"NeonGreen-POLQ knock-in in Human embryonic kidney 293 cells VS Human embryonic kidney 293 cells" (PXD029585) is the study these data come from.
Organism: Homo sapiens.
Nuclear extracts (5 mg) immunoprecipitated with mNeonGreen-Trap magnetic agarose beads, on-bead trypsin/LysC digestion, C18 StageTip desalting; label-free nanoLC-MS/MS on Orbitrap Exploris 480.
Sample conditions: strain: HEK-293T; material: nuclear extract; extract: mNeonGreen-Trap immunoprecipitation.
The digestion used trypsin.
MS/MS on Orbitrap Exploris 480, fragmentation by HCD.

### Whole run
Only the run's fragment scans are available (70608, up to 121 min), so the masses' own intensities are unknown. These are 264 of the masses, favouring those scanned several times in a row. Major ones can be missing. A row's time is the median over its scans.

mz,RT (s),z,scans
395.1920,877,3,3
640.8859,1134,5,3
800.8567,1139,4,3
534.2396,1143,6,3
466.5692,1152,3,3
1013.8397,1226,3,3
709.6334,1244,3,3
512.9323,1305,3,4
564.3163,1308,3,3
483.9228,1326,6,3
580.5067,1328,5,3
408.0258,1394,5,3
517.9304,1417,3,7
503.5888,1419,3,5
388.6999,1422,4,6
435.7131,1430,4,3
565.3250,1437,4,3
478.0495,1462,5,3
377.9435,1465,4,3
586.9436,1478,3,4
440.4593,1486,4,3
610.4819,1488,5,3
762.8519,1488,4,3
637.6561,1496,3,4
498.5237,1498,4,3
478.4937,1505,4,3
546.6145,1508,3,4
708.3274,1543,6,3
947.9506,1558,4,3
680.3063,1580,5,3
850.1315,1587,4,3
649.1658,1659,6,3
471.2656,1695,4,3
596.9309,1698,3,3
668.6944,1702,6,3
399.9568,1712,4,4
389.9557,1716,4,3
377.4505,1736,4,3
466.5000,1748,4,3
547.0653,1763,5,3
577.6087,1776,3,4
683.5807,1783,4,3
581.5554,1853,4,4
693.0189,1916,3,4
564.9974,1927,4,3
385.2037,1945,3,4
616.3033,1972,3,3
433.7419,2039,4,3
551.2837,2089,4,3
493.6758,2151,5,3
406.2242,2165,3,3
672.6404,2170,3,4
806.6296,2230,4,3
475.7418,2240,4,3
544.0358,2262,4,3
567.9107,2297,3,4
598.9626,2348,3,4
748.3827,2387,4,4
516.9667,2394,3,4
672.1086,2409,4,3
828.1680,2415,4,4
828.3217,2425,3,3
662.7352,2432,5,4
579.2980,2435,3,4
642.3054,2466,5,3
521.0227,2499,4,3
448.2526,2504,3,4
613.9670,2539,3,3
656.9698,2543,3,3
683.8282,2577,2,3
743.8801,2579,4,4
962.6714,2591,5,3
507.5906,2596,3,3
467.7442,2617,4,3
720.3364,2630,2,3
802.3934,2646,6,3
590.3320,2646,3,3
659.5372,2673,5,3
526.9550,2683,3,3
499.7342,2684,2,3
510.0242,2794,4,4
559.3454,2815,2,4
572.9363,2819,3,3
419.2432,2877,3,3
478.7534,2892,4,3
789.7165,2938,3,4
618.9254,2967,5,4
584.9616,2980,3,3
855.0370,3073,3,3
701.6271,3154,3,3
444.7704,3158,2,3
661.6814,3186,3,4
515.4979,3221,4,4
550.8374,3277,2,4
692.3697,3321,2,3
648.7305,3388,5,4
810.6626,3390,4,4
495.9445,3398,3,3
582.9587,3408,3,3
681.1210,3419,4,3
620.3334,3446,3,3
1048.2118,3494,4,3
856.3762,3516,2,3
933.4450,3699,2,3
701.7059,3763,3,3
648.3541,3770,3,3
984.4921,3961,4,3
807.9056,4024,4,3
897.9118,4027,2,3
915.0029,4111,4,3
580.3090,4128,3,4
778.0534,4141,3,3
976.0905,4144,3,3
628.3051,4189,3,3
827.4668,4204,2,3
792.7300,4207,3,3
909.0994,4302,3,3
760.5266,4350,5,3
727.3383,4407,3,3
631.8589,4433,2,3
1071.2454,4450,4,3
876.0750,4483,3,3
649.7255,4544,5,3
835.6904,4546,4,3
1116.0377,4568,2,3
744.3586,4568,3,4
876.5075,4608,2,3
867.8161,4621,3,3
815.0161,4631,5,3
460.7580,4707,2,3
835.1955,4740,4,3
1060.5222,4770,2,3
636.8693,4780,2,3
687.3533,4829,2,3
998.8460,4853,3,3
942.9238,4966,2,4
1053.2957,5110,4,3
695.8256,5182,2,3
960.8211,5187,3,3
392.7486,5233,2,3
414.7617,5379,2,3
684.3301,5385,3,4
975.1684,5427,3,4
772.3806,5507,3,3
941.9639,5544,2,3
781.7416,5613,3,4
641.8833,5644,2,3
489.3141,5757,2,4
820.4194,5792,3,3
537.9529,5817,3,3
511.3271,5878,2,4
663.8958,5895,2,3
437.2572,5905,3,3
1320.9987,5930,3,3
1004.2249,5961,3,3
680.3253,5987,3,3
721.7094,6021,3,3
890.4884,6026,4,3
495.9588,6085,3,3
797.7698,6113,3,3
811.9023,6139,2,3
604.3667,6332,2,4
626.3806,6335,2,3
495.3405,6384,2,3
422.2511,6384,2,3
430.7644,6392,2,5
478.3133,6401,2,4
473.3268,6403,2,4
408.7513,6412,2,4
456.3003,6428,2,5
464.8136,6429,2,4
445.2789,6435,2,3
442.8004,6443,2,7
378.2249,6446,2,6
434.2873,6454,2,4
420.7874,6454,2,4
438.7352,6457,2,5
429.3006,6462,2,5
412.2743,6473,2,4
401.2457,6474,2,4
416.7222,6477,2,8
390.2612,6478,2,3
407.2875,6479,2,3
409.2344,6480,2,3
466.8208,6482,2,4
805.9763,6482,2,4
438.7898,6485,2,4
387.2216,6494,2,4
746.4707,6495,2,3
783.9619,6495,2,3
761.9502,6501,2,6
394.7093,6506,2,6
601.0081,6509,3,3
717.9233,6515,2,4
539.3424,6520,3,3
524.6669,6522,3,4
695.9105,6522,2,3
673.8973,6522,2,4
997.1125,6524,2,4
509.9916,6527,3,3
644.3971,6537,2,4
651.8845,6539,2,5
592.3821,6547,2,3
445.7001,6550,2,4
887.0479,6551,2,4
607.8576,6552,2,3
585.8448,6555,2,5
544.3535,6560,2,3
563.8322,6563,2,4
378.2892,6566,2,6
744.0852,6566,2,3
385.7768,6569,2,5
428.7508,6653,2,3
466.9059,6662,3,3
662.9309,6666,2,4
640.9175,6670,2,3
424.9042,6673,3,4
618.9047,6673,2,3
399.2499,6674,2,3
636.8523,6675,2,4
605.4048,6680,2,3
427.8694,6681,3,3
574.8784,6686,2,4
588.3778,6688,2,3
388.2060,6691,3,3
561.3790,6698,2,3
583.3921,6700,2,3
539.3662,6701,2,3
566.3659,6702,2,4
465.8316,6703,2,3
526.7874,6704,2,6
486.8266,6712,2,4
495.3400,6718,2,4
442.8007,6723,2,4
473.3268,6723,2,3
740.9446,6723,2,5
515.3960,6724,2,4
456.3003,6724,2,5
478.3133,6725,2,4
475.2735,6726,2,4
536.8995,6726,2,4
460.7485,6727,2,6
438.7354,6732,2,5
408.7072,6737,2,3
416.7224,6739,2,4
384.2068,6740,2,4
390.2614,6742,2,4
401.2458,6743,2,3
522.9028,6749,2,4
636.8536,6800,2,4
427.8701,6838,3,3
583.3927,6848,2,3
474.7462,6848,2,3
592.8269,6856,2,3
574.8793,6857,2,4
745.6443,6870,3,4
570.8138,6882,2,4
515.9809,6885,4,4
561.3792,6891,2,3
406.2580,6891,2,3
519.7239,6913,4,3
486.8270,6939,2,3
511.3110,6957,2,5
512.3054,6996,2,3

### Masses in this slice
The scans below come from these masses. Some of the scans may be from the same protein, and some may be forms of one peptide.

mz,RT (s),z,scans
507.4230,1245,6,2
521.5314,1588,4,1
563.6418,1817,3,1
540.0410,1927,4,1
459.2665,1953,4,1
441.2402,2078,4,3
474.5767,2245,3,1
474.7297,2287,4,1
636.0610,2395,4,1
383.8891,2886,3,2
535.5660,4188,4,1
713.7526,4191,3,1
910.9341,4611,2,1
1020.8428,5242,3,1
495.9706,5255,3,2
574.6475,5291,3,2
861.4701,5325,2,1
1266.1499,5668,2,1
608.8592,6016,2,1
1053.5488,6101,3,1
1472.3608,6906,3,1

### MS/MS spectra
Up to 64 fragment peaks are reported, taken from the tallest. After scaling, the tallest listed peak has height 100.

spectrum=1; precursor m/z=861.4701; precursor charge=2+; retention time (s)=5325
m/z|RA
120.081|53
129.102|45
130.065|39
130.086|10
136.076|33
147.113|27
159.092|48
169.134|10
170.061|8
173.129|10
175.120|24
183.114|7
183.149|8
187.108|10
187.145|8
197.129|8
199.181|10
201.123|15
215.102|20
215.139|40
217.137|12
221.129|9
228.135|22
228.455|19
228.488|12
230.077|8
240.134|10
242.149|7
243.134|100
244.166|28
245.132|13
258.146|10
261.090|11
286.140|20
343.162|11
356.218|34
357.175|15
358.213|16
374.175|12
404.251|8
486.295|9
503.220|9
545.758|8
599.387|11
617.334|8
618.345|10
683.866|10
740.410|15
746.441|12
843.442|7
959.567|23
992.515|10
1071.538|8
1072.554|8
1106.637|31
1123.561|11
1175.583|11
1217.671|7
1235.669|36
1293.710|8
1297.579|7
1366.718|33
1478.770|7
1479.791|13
Ions assigned: F immonium (120.08), y1-H2O (129.10), y1-NH3 (130.09), y1 (147.11), a2 (215.14), internal-IM-CO (217.14), b2 (243.13), y2 (244.17), internal-IM (245.13), internal-ME (261.09), b3 (356.22), y3 (358.21), internal-EIM (374.18), y4 (486.30), internal-EIME (503.22), y5 (599.39), y10²⁺ (618.35), y11²⁺ (683.87), y12²⁺ (740.41), y8 (959.57), y9 (1106.64), b9 (1123.56), y10-H2O (1217.67), y10 (1235.67), y11 (1366.72), b12 (1478.77), y12 (1479.79)
Peptide matches:
1. LEIMEFVNFLKNPK (0.99)

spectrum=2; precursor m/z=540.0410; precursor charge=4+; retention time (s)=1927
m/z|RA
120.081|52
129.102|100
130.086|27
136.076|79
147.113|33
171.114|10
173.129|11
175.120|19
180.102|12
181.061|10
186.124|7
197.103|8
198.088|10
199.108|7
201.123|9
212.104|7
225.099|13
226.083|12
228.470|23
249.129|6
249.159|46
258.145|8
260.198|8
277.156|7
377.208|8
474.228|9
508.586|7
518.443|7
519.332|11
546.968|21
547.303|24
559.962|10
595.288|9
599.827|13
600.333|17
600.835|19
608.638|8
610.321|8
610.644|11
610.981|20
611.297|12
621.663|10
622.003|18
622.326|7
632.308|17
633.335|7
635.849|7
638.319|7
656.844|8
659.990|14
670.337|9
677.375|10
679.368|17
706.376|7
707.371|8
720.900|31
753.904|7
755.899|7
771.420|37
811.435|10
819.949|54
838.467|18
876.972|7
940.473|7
Ions assigned: y1-H2O (129.10), y1-NH3 (130.09), Y immonium (136.08), y1 (147.11), y2-NH3 (201.12), a2 (249.16), b2 (277.16), y9²⁺ (519.33), y15³⁺ (546.97), y15³⁺+i (547.30), y13²⁺ (720.90), y14²⁺ (771.42), y15-NH3²⁺ (811.44), y15²⁺ (819.95), y16²⁺ (876.97)
Peptide matches:
1. YIQNPTSNSDRPVTRPLAK (0.90)

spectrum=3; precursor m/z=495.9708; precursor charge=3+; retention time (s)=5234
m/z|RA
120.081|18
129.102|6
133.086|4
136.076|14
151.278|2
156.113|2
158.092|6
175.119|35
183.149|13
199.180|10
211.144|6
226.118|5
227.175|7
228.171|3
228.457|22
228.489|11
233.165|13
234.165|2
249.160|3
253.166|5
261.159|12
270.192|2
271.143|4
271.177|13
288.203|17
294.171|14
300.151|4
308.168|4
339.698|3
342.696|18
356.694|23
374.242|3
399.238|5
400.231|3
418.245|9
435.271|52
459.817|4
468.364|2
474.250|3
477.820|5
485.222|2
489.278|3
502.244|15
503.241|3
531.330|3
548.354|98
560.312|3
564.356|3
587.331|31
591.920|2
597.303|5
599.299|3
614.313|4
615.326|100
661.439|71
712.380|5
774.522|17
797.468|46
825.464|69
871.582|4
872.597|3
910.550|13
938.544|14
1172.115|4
Ions assigned: F immonium (120.08), y1-NH3 (158.09), y1 (175.12), internal-LP-CO (183.15), internal-LI-CO (199.18), internal-LP (211.14), internal-LI (227.18), internal-IF-CO (233.17), b2-NH3 (253.17), internal-IF (261.16), b2 (270.19), y2-NH3 (271.18), y2 (288.20), b5²⁺ (308.17), b6²⁺ (356.69), internal-IIF (374.24), b3 (399.24), y3-NH3 (418.25), y3 (435.27), a4 (474.25), b4 (502.24), y4-NH3 (531.33), y4 (548.35), a5 (587.33), b5 (615.33), y5 (661.44), b6 (712.38), y6 (774.52), a7 (797.47), b7 (825.46), y7 (871.58), a8 (910.55), b8 (938.54)
Peptide matches:
1. LRECLPLIIFLR (0.99)

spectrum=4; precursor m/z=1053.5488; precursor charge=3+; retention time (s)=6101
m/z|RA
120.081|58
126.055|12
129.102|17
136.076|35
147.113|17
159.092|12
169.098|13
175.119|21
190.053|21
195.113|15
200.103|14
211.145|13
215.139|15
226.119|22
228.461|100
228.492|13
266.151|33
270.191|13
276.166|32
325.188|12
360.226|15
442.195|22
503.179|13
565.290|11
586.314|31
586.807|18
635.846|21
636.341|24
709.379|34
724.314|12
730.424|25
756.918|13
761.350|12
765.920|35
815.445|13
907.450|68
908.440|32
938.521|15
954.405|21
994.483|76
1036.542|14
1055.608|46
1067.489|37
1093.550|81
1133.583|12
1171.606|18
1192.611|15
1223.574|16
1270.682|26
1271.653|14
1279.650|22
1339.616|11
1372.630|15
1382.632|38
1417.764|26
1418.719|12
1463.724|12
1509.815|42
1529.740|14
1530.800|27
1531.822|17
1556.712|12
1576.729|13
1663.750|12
Ions assigned: F immonium (120.08), y1-H2O (129.10), Y immonium (136.08), y1 (147.11), b3-H2O²⁺ (175.12), internal-PL (211.15), internal-PQ (226.12), b2 (270.19), y3 (360.23), internal-PQTD (442.20), b10²⁺ (586.31), b11²⁺ (635.85), y5 (636.34), b12²⁺ (709.38), b6 (730.42), b13-H2O²⁺ (756.92), b13²⁺ (765.92), b14²⁺ (815.45), y8 (907.45), b8-NH3 (938.52), y9 (994.48), y10 (1093.55), b10 (1171.61), y11 (1192.61), b11 (1270.68), y12 (1279.65), b12 (1417.76), y14 (1529.74)
Peptide matches:
1. LRPLSYPQTDVFLVCFSVVSPSSFENVK (0.99)

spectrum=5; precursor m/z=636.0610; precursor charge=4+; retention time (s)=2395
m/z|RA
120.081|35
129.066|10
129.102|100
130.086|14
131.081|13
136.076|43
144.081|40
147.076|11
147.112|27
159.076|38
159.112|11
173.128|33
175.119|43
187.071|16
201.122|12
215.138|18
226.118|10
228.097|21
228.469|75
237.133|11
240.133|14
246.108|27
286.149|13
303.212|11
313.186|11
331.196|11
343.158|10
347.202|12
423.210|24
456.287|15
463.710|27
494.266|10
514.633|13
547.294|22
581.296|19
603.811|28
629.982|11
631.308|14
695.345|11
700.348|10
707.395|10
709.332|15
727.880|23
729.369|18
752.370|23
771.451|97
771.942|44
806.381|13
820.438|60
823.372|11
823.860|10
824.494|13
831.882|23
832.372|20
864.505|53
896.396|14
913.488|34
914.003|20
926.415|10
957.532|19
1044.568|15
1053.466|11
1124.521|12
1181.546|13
Ions assigned: F immonium (120.08), y1 (175.12), b2 (286.15), y3 (347.20), b3 (423.21), b8²⁺ (463.71), y4 (494.27), y5 (581.30), b11²⁺ (631.31), y6 (695.35), y13-H2O²⁺ (700.35), y13²⁺ (709.33), y7 (752.37), b8 (926.42), y10 (1053.47), b21-H2O²⁺ (1124.52), y11 (1181.55)
Peptide matches:
1. ERHPGSFDVVHVKDAN(deam)GNSFATR (0.90)

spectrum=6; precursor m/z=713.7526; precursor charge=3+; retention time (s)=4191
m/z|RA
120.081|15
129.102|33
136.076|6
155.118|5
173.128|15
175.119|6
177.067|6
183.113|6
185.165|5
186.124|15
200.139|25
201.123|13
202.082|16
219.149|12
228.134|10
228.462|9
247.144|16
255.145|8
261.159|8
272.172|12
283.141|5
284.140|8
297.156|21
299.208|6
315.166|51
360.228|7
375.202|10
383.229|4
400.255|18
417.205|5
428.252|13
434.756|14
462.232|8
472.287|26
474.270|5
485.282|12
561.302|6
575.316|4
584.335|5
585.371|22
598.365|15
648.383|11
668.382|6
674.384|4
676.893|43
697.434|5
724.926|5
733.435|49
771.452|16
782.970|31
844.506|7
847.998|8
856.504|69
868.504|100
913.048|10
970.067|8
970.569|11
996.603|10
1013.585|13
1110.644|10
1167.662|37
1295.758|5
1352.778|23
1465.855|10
Ions assigned: F immonium (120.08), a2 (173.13), y1 (175.12), b2-H2O (183.11), internal-GK (186.12), b2 (201.12), internal-SN (202.08), internal-FV-CO (219.15), y4-NH3²⁺ (228.13), internal-FV (247.14), y2-NH3 (255.15), internal-IF (261.16), y2 (272.17), internal-PW (284.14), b3-H2O (297.16), internal-IGK (299.21), b3 (315.17), internal-IFV (360.23), internal-NIF (375.20), a4 (400.26), b4 (428.25), y7²⁺ (434.76), internal-SNIF (462.23), y4 (472.29), internal-NIFV (474.27), b5 (575.32), y10²⁺ (584.34), y5 (585.37), y11²⁺ (648.38), y12-NH3²⁺ (668.38), b6 (674.38), y12²⁺ (676.89), y13-NH3²⁺ (724.93), y13²⁺ (733.44), y6 (771.45), y14²⁺ (782.97), y15-NH3²⁺ (848.00), y15²⁺ (856.50), y7 (868.50), y16²⁺ (913.05), y17²⁺ (970.07), y17²⁺+i (970.57), y8 (996.60), y18²⁺ (1013.59), y9 (1110.64), y10 (1167.66), y11 (1295.76), y12 (1352.78), y13 (1465.86)
Peptide matches:
1. LSNIFVIGKGNKPWISLPR (0.99)

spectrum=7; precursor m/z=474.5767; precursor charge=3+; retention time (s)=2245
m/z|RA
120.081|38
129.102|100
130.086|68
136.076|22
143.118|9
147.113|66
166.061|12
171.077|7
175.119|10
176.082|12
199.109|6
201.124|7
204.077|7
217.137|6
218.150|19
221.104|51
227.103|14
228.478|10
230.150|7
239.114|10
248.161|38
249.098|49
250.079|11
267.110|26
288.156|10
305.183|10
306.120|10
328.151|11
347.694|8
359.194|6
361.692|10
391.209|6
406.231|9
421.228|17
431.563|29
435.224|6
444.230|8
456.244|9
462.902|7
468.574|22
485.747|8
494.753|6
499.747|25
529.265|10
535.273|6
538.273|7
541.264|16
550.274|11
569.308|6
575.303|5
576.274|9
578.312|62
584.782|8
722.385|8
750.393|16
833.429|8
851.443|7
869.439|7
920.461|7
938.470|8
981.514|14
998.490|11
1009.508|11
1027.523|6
Ions assigned: F immonium (120.08), y1-H2O (129.10), y1-NH3 (130.09), y1 (147.11), y2-NH3 (201.12), y2 (218.15), a2 (239.11), b2-H2O (249.10), b2 (267.11), y3-NH3 (288.16), y3 (305.18), b3-H2O (306.12), b6-H2O²⁺ (361.69), y4 (406.23), y11³⁺ (431.56), b7-H2O²⁺ (435.22), b7²⁺ (444.23), p-H2O³⁺ (468.57), b8-H2O²⁺ (499.75), y5 (535.27), b9-H2O²⁺ (550.27), y10-H2O²⁺ (569.31), b5-H2O (575.30), y10²⁺ (578.31), b7-H2O (869.44), b8-H2O (998.49)
Peptide matches:
1. EHGIRFFETSAK (0.99)

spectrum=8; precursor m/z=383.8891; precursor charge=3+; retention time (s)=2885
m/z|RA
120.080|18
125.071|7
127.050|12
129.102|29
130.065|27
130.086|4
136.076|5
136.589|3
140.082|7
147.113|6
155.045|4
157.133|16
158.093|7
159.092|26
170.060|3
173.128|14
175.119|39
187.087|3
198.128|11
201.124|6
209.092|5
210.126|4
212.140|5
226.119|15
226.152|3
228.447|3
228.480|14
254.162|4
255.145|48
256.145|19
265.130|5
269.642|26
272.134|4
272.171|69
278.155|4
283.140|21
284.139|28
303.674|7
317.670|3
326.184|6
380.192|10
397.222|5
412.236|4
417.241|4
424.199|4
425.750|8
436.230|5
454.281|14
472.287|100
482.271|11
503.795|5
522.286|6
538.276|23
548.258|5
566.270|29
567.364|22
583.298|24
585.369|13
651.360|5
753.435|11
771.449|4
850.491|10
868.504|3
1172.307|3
Ions assigned: no assignments
Peptide matches: unknown

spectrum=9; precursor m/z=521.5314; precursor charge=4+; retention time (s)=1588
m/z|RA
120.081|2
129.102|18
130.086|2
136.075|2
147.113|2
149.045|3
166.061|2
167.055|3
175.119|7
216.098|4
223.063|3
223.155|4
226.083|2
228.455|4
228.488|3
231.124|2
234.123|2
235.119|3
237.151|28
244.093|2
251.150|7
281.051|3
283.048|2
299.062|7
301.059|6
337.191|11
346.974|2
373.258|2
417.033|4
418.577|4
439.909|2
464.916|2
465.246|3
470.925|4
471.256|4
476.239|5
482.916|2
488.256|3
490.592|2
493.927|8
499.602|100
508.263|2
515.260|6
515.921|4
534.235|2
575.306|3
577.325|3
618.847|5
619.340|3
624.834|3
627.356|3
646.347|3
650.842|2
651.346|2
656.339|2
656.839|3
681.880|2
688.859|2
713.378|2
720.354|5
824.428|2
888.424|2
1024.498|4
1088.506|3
Ions assigned: y1 (175.12), y3 (373.26), y4-NH3 (471.26), y9-NH3²⁺ (508.26), y5 (575.31), y6 (646.35)
Peptide matches:
1. TKHPHHLSLKEEASDVVR (0.60)

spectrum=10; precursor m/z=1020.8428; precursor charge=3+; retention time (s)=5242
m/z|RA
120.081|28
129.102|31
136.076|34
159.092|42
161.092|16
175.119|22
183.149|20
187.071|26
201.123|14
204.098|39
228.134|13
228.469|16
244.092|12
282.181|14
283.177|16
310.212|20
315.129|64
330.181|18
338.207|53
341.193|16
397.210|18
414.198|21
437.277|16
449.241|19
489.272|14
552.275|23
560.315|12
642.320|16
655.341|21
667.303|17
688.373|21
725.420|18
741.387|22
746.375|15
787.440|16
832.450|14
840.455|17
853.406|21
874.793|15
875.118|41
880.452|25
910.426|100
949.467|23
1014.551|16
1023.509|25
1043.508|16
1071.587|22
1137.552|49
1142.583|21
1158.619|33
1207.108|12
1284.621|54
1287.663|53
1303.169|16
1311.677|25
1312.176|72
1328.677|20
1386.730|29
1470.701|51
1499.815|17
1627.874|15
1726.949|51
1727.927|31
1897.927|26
Ions assigned: F immonium (120.08), Y immonium (136.08), W immonium (159.09), y1 (175.12), b2 (201.12), internal-PGK (283.18), b3-H2O (330.18), b4 (449.24), y4 (552.28), y5 (667.30), b14²⁺ (746.38), b8 (832.45), y7 (853.41), y8 (910.43), y9 (1023.51), y10 (1137.55), y11 (1284.62), b13 (1328.68), y12 (1470.70)
Peptide matches:
1. VTFTPGKTPVDGQYVWFNIGSVDTFER (0.99)

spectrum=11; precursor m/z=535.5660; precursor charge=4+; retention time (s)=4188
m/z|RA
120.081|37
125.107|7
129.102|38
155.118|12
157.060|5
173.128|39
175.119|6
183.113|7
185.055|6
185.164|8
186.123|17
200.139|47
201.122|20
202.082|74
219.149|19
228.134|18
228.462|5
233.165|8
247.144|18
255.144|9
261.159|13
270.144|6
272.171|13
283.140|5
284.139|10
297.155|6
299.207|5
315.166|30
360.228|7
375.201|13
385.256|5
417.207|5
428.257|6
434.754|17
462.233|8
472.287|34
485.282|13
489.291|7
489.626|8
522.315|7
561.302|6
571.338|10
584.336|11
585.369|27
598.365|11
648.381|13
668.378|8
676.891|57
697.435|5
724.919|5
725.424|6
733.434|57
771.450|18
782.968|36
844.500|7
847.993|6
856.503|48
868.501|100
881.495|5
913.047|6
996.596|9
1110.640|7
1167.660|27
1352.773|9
Same neutral mass as scan 6, in a different charge state and at about the same time. Shared peaks include scan 6's y10²⁺, y11²⁺, y12, y12²⁺, y13²⁺, y14²⁺, y15²⁺ and y16²⁺.
Ions assigned: F immonium (120.08), a2 (173.13), y1 (175.12), b2-H2O (183.11), internal-GK (186.12), b2 (201.12), internal-SN (202.08), internal-FV-CO (219.15), y4-NH3²⁺ (228.13), internal-IF-CO (233.17), internal-FV (247.14), y2-NH3 (255.14), internal-IF (261.16), y2 (272.17), internal-PW (284.14), b3-H2O (297.16), internal-IGK (299.21), b3 (315.17), internal-IFV (360.23), internal-NIF (375.20), y3 (385.26), internal-KGNK (428.26), y7²⁺ (434.75), internal-SNIF (462.23), y4 (472.29), y13³⁺ (489.29), y13³⁺+i (489.63), y14³⁺ (522.32), y15³⁺ (571.34), y10²⁺ (584.34), y5 (585.37), y11²⁺ (648.38), y12-NH3²⁺ (668.38), y12²⁺ (676.89), y13-NH3²⁺ (724.92), y13-NH3²⁺+i (725.42), y13²⁺ (733.43), y6 (771.45), y14²⁺ (782.97), y15-NH3²⁺ (847.99), y15²⁺ (856.50), y7 (868.50), y16²⁺ (913.05), y8 (996.60), y9 (1110.64), y10 (1167.66), y12 (1352.77)
Peptide matches:
1. LSNIFVIGKGNKPWISLPR (0.99)

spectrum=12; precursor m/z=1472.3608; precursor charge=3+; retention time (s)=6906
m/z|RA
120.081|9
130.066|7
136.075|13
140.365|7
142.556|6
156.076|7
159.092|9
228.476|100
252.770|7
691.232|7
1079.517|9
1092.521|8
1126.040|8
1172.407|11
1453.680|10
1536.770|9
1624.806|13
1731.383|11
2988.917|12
Ions assigned: no assignments
Peptide matches: no reliable match

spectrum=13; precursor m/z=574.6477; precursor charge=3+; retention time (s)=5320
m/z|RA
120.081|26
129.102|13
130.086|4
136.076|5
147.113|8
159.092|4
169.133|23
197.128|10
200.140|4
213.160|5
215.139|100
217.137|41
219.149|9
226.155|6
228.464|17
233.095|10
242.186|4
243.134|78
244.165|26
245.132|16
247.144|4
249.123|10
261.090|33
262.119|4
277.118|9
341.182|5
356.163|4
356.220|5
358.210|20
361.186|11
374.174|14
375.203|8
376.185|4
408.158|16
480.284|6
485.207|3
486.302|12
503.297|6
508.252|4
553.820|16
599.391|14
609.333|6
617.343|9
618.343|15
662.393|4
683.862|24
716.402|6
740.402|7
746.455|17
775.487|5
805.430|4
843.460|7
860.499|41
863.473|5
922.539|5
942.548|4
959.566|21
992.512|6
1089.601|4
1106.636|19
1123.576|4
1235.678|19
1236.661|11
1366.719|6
Same neutral mass as scan 1, in a different charge state and at about the same time. Recurring here: scan 1's y5, y8, y9, y10, y10²⁺, y11, y11²⁺ and y12²⁺.
Ions assigned: F immonium (120.08), y1-H2O (129.10), y1-NH3 (130.09), y1 (147.11), a2 (215.14), internal-IM-CO (217.14), internal-FV-CO (219.15), y2-H2O (226.16), internal-ME-CO (233.10), internal-LK (242.19), b2 (243.13), y2 (244.17), internal-IM (245.13), internal-FV (247.14), internal-EF-CO (249.12), internal-ME (261.09), internal-NF (262.12), internal-EF (277.12), y3-NH3 (341.18), internal-EIM-H2O (356.16), b3 (356.22), y3 (358.21), internal-FVN (361.19), internal-EIM (374.17), internal-NFL (375.20), internal-EFV (376.19), internal-MEF (408.16), y8²⁺ (480.28), y4 (486.30), internal-NFLK (503.30), internal-FVNF (508.25), y9²⁺ (553.82), y5 (599.39), y10-H2O²⁺ (609.33), y10²⁺ (618.34), y11²⁺ (683.86), y12²⁺ (740.40), y6 (746.46), y7 (860.50), y8-NH3 (942.55), y8 (959.57), y9-NH3 (1089.60), y9 (1106.64), y10 (1235.68), y11 (1366.72)
Peptide matches:
1. LEIMEFVNFLKNPK (0.99)

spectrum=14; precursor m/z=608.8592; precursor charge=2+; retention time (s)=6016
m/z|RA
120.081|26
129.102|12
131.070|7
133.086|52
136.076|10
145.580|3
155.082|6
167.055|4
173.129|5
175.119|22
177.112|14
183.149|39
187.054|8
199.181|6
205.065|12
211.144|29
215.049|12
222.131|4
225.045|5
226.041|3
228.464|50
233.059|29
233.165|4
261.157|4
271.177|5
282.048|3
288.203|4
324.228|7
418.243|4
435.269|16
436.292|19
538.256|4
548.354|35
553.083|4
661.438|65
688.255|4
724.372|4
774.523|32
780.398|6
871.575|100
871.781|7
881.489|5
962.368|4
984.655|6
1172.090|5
Compared with scan 3, the neutral mass is about 269.19 Da lighter. Shared peaks include scan 3's y1, y2, y3, y4, y5, y6 and y7. Moved by the same mass: scan 3's b4 to 233.06 (b2 here).
Ions assigned: F immonium (120.08), y1 (175.12), internal-LP-CO (183.15), a2 (205.07), internal-LP (211.14), b2-H2O (215.05), b2 (233.06), internal-IF-CO (233.17), internal-IF (261.16), y2-NH3 (271.18), y2 (288.20), internal-LPL (324.23), y3-NH3 (418.24), y3 (435.27), y7²⁺ (436.29), y4 (548.35), y5 (661.44), y6 (774.52), y7 (871.58), y8 (984.66)
Peptide matches:
1. ECLPLIIFLR (0.99)

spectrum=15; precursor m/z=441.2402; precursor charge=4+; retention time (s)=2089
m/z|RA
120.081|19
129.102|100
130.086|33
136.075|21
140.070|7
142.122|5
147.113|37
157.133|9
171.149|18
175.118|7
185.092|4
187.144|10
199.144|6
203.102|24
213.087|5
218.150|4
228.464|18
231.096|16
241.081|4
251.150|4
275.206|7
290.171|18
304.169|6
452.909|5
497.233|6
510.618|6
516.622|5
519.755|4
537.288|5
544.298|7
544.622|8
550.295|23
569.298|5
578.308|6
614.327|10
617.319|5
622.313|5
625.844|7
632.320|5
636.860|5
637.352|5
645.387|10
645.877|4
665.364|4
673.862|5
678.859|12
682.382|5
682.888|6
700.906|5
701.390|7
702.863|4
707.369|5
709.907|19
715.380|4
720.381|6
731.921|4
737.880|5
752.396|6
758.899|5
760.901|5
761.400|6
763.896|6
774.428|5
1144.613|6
Ions assigned: F immonium (120.08), y1-H2O (129.10), y1-NH3 (130.09), y1 (147.11), a2 (157.13), y2 (218.15), b5²⁺ (304.17), b11³⁺ (452.91), y14³⁺ (550.30), y10-H2O²⁺ (569.30), y10²⁺ (578.31), b11²⁺ (678.86), y12-NH3²⁺ (702.86), b12-H2O²⁺ (720.38), b13-H2O²⁺ (763.90)
Peptide matches:
1. LAREHGIRFFETSAK (0.45)
2. IAREHGIRFFETSAK (0.45)

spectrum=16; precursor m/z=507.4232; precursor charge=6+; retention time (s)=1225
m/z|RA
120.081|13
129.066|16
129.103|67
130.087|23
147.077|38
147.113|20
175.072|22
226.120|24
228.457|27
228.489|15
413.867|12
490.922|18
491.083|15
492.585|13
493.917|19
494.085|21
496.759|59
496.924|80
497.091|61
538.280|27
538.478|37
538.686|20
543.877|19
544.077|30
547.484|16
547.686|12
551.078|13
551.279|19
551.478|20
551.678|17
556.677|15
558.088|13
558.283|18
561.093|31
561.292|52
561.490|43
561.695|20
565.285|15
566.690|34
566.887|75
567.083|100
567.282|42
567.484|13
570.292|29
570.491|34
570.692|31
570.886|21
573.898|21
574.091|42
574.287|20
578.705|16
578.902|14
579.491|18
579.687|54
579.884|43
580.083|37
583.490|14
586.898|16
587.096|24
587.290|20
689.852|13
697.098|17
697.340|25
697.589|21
Ions assigned: no assignments
Peptide matches: none found

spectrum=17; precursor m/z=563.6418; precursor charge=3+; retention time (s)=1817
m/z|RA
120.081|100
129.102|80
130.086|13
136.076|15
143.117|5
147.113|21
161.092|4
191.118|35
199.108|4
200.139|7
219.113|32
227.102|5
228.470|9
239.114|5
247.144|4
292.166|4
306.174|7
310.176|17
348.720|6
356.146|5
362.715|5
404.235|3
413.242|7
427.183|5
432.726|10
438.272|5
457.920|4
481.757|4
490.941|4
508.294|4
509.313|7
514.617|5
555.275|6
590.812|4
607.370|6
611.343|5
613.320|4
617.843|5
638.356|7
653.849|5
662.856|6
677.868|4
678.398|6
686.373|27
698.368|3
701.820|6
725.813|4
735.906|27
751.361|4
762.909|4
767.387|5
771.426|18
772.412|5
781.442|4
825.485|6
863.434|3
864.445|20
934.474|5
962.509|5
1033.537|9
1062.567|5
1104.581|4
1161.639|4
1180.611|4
Ions assigned: F immonium (120.08), y1-H2O (129.10), y1-NH3 (130.09), Y immonium (136.08), y1 (147.11), a2 (191.12), internal-TP (199.11), internal-AK (200.14), b2 (219.11), internal-PE (227.10), y2-H2O (292.17), b5²⁺ (306.17), y2 (310.18), internal-PEE (356.15), b6²⁺ (362.72), b7-H2O²⁺ (404.24), b7²⁺ (413.24), internal-PEEA (427.18), y7²⁺ (432.73), y3 (438.27), y11³⁺ (457.92), y12³⁺ (490.94), y4 (509.31), y13³⁺ (514.62), internal-PEEAK (555.28), b10²⁺ (590.81), b5 (611.34), y10²⁺ (617.84), y5 (638.36), y11-NH3²⁺ (677.87), y11²⁺ (686.37), y12²⁺ (735.91), b13-H2O²⁺ (762.91), y6 (767.39), y13²⁺ (771.43), y7 (864.45), b10 (1180.61)
Peptide matches:
1. FAVHRITPEEAKYK (0.99)

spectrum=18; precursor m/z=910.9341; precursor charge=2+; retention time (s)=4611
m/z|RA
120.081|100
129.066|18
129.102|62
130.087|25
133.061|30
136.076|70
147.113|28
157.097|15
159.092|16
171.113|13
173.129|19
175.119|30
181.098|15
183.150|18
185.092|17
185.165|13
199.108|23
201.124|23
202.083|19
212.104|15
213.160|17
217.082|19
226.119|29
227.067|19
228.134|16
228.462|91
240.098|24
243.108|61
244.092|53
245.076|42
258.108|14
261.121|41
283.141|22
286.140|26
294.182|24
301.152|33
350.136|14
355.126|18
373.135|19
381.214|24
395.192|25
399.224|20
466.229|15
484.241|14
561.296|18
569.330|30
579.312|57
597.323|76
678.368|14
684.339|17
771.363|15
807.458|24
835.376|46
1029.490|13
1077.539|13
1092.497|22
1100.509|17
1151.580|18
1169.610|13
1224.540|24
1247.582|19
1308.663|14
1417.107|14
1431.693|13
Ions assigned: F immonium (120.08), y1 (133.06), a2 (157.10), b2 (185.09), y2-H2O (243.11), y2-NH3 (244.09), y2 (261.12), b3 (286.14), internal-SFD (350.14), y3-NH3 (373.14), internal-PLST (399.22), b5-H2O (466.23), b5 (484.24), a6 (569.33), b6-H2O (579.31), b6 (597.32), b8 (807.46), b12-H2O (1151.58), b12 (1169.61), y11 (1224.54), b14 (1431.69)
Peptide matches:
1. SPTPTLPLSTSSFDEQN (0.99)

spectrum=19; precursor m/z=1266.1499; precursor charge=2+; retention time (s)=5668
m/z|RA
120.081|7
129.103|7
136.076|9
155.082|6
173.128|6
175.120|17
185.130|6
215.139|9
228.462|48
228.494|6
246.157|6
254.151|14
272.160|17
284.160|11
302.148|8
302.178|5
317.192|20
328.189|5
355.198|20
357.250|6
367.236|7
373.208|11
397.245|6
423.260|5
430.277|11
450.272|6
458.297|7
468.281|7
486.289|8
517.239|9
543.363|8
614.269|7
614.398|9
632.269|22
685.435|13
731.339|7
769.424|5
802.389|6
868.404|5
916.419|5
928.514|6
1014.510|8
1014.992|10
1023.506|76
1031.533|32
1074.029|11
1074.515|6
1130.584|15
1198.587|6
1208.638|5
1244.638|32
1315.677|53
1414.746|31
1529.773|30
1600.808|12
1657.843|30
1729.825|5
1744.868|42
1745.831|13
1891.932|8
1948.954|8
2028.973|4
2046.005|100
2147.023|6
Ions assigned: F immonium (120.08), internal-PG (155.08), y1 (175.12), b2 (185.13), internal-LT (215.14), y2 (246.16), b3-H2O (254.15), b3 (272.16), internal-PGF (302.15), y3 (317.19), b4-H2O (367.24), internal-ASLT (373.21), y4 (430.28), a5 (458.30), b5-H2O (468.28), b5 (486.29), internal-PGFSGA (517.24), y5 (543.36), y6 (614.40), y7 (685.44), b8-H2O (769.42), y9 (928.51), y10-NH3 (1014.51), y21-NH3²⁺ (1014.99), y21²⁺ (1023.51), y10 (1031.53), y22²⁺ (1074.03), y11 (1130.58), y12 (1244.64), y13 (1315.68), y14 (1414.75), y15 (1529.77), y16 (1600.81), y17 (1657.84), y18 (1744.87), y19 (1891.93), y20 (1948.95), y21-NH3 (2028.97), y21 (2046.01)
Peptide matches:
1. LASLTPGFSGADVANVCNEAALIAAR (0.99)

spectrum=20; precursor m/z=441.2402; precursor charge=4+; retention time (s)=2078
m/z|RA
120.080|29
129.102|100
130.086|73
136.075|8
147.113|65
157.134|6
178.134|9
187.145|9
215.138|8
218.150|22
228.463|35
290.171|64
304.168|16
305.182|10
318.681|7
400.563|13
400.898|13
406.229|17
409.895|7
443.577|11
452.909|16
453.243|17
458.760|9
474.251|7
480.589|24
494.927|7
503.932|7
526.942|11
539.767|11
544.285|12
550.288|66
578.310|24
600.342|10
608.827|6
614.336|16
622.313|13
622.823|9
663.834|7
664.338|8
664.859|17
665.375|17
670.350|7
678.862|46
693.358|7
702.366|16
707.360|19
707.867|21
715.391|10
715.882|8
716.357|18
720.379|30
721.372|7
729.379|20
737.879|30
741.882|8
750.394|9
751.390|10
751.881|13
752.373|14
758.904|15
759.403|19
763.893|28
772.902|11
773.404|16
Ions assigned: F immonium (120.08), y1-H2O (129.10), y1-NH3 (130.09), y1 (147.11), a2 (157.13), y2 (218.15), b5²⁺ (304.17), y3 (305.18), y4 (406.23), b10³⁺ (409.90), b11³⁺ (452.91), b4-NH3 (453.24), b8-NH3²⁺ (458.76), y14³⁺ (550.29), y10²⁺ (578.31), b10²⁺ (614.34), b11-NH3²⁺ (670.35), b11²⁺ (678.86), b12-H2O²⁺ (720.38), b12²⁺ (729.38), b13-H2O²⁺ (763.89), b13²⁺ (772.90), b13²⁺+i (773.40)
Peptide matches:
1. LAREHGIRFFETSAK (0.50)
2. IAREHGIRFFETSAK (0.50)

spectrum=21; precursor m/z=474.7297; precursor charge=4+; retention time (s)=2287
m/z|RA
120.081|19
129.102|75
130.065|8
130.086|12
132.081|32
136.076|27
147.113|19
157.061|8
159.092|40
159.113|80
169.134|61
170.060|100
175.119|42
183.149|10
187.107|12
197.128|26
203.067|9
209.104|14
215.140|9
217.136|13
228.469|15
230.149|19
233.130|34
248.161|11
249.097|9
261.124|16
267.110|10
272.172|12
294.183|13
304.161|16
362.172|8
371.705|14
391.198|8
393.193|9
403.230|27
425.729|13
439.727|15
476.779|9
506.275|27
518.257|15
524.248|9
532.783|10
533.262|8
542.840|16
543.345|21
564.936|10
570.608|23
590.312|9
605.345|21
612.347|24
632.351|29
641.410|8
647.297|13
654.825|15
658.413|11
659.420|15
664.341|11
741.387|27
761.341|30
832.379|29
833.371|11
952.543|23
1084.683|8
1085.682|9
Ions assigned: W immonium (159.09), y1 (175.12), a2 (272.17), y2 (304.16), y3 (403.23), y4 (518.26), y14³⁺ (570.61), y5 (647.30), y6 (761.34), y7 (832.38)
Peptide matches:
1. WLRNIDEHANEDVER (0.99)

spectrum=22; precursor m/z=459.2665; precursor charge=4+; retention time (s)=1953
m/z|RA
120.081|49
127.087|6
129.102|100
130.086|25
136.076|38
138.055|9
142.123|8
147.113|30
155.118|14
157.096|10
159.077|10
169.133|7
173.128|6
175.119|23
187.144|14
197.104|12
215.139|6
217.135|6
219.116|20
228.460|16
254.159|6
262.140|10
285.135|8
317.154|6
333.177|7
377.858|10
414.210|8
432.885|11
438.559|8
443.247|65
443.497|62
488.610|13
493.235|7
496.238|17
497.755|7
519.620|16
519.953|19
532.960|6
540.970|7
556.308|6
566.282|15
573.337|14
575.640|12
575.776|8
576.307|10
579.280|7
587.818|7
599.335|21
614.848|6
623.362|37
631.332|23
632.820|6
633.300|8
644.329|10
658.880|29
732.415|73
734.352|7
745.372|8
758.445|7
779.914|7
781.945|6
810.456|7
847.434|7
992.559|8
Ions assigned: F immonium (120.08), y1 (175.12), a2 (187.14), b2 (215.14), y13³⁺ (488.61), y11-NH3²⁺ (614.85), y11²⁺ (623.36), y12²⁺ (658.88), y13²⁺ (732.42), y14²⁺ (781.95), y15²⁺ (810.46), y9 (992.56)
Peptide matches:
1. LTGVFAPRPSTGPHKLR (0.90)
Probable second peptide in the scan: M(ox)VHFLTHYADK (3+), giving y1 (147.11), y2 (262.14), y3 (333.18), y4 (496.24), y5 (633.30), b6 (745.37), y7 (847.43)

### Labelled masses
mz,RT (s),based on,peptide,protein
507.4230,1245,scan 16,unknown,-
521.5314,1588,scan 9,TKHPHHLSLKEEASDVVR (uncertain),"EPC2, if the peptide is right"
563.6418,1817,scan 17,FAVHRITPEEAKYK,RPS4X
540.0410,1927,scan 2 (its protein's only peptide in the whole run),YIQNPTSNSDRPVTRPLAK,SGO1 (rests on one peptide)
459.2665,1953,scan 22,LTGVFAPRPSTGPHKLR,RPS4X (or a close relative)
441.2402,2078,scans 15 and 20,LAREHGIRFFETSAK (I or L uncertain),RAB10 (or a close relative)
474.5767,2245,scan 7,EHGIRFFETSAK,RAB10 (or a close relative)
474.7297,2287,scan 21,WLRNIDEHANEDVER,RAB10
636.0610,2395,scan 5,ERHPGSFDVVHVKDAN(deam)GNSFATR,RPS4X (or a close relative)
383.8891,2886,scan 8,unknown,-
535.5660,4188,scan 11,LSNIFVIGKGNKPWISLPR,RPS4X
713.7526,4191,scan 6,LSNIFVIGKGNKPWISLPR,RPS4X
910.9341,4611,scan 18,SPTPTLPLSTSSFDEQN,PRR11
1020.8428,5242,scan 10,VTFTPGKTPVDGQYVWFNIGSVDTFER,AFG3L2
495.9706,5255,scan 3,LRECLPLIIFLR,RPS4X
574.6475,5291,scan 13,LEIMEFVNFLKNPK,AFG3L2
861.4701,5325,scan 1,LEIMEFVNFLKNPK,AFG3L2
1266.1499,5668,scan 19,LASLTPGFSGADVANVCNEAALIAAR,AFG3L2
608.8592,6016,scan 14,ECLPLIIFLR,RPS4X
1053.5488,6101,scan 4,LRPLSYPQTDVFLVCFSVVSPSSFENVK,CDC42
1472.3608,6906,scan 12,unknown,-

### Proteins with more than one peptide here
- Scans 1, 10, 13 and 19: 3 peptides of Mitochondrial inner membrane m-AAA protease component AFG3L2 (AFG3L2, Q9Y4W6). These scans cover residues 198-224, 318-331 and 509-534 of its 797 residues.
- Scans 3, 5, 6, 11, 14, 17 and 22: 6 peptides of Small ribosomal subunit protein eS4, X isoform (RPS4X, P62701). These scans cover residues 23-49, 109-122 and 199-240 of its 263 residues. 2 of the peptides could also come from a close relative.
- Scans 7, 15, 20 and 21: 3 peptides of Ras-related protein Rab-10 (RAB10, P61026). These scans cover residues 103-117 and 140-154 of its 200 residues. 2 of the peptides could also come from a close relative.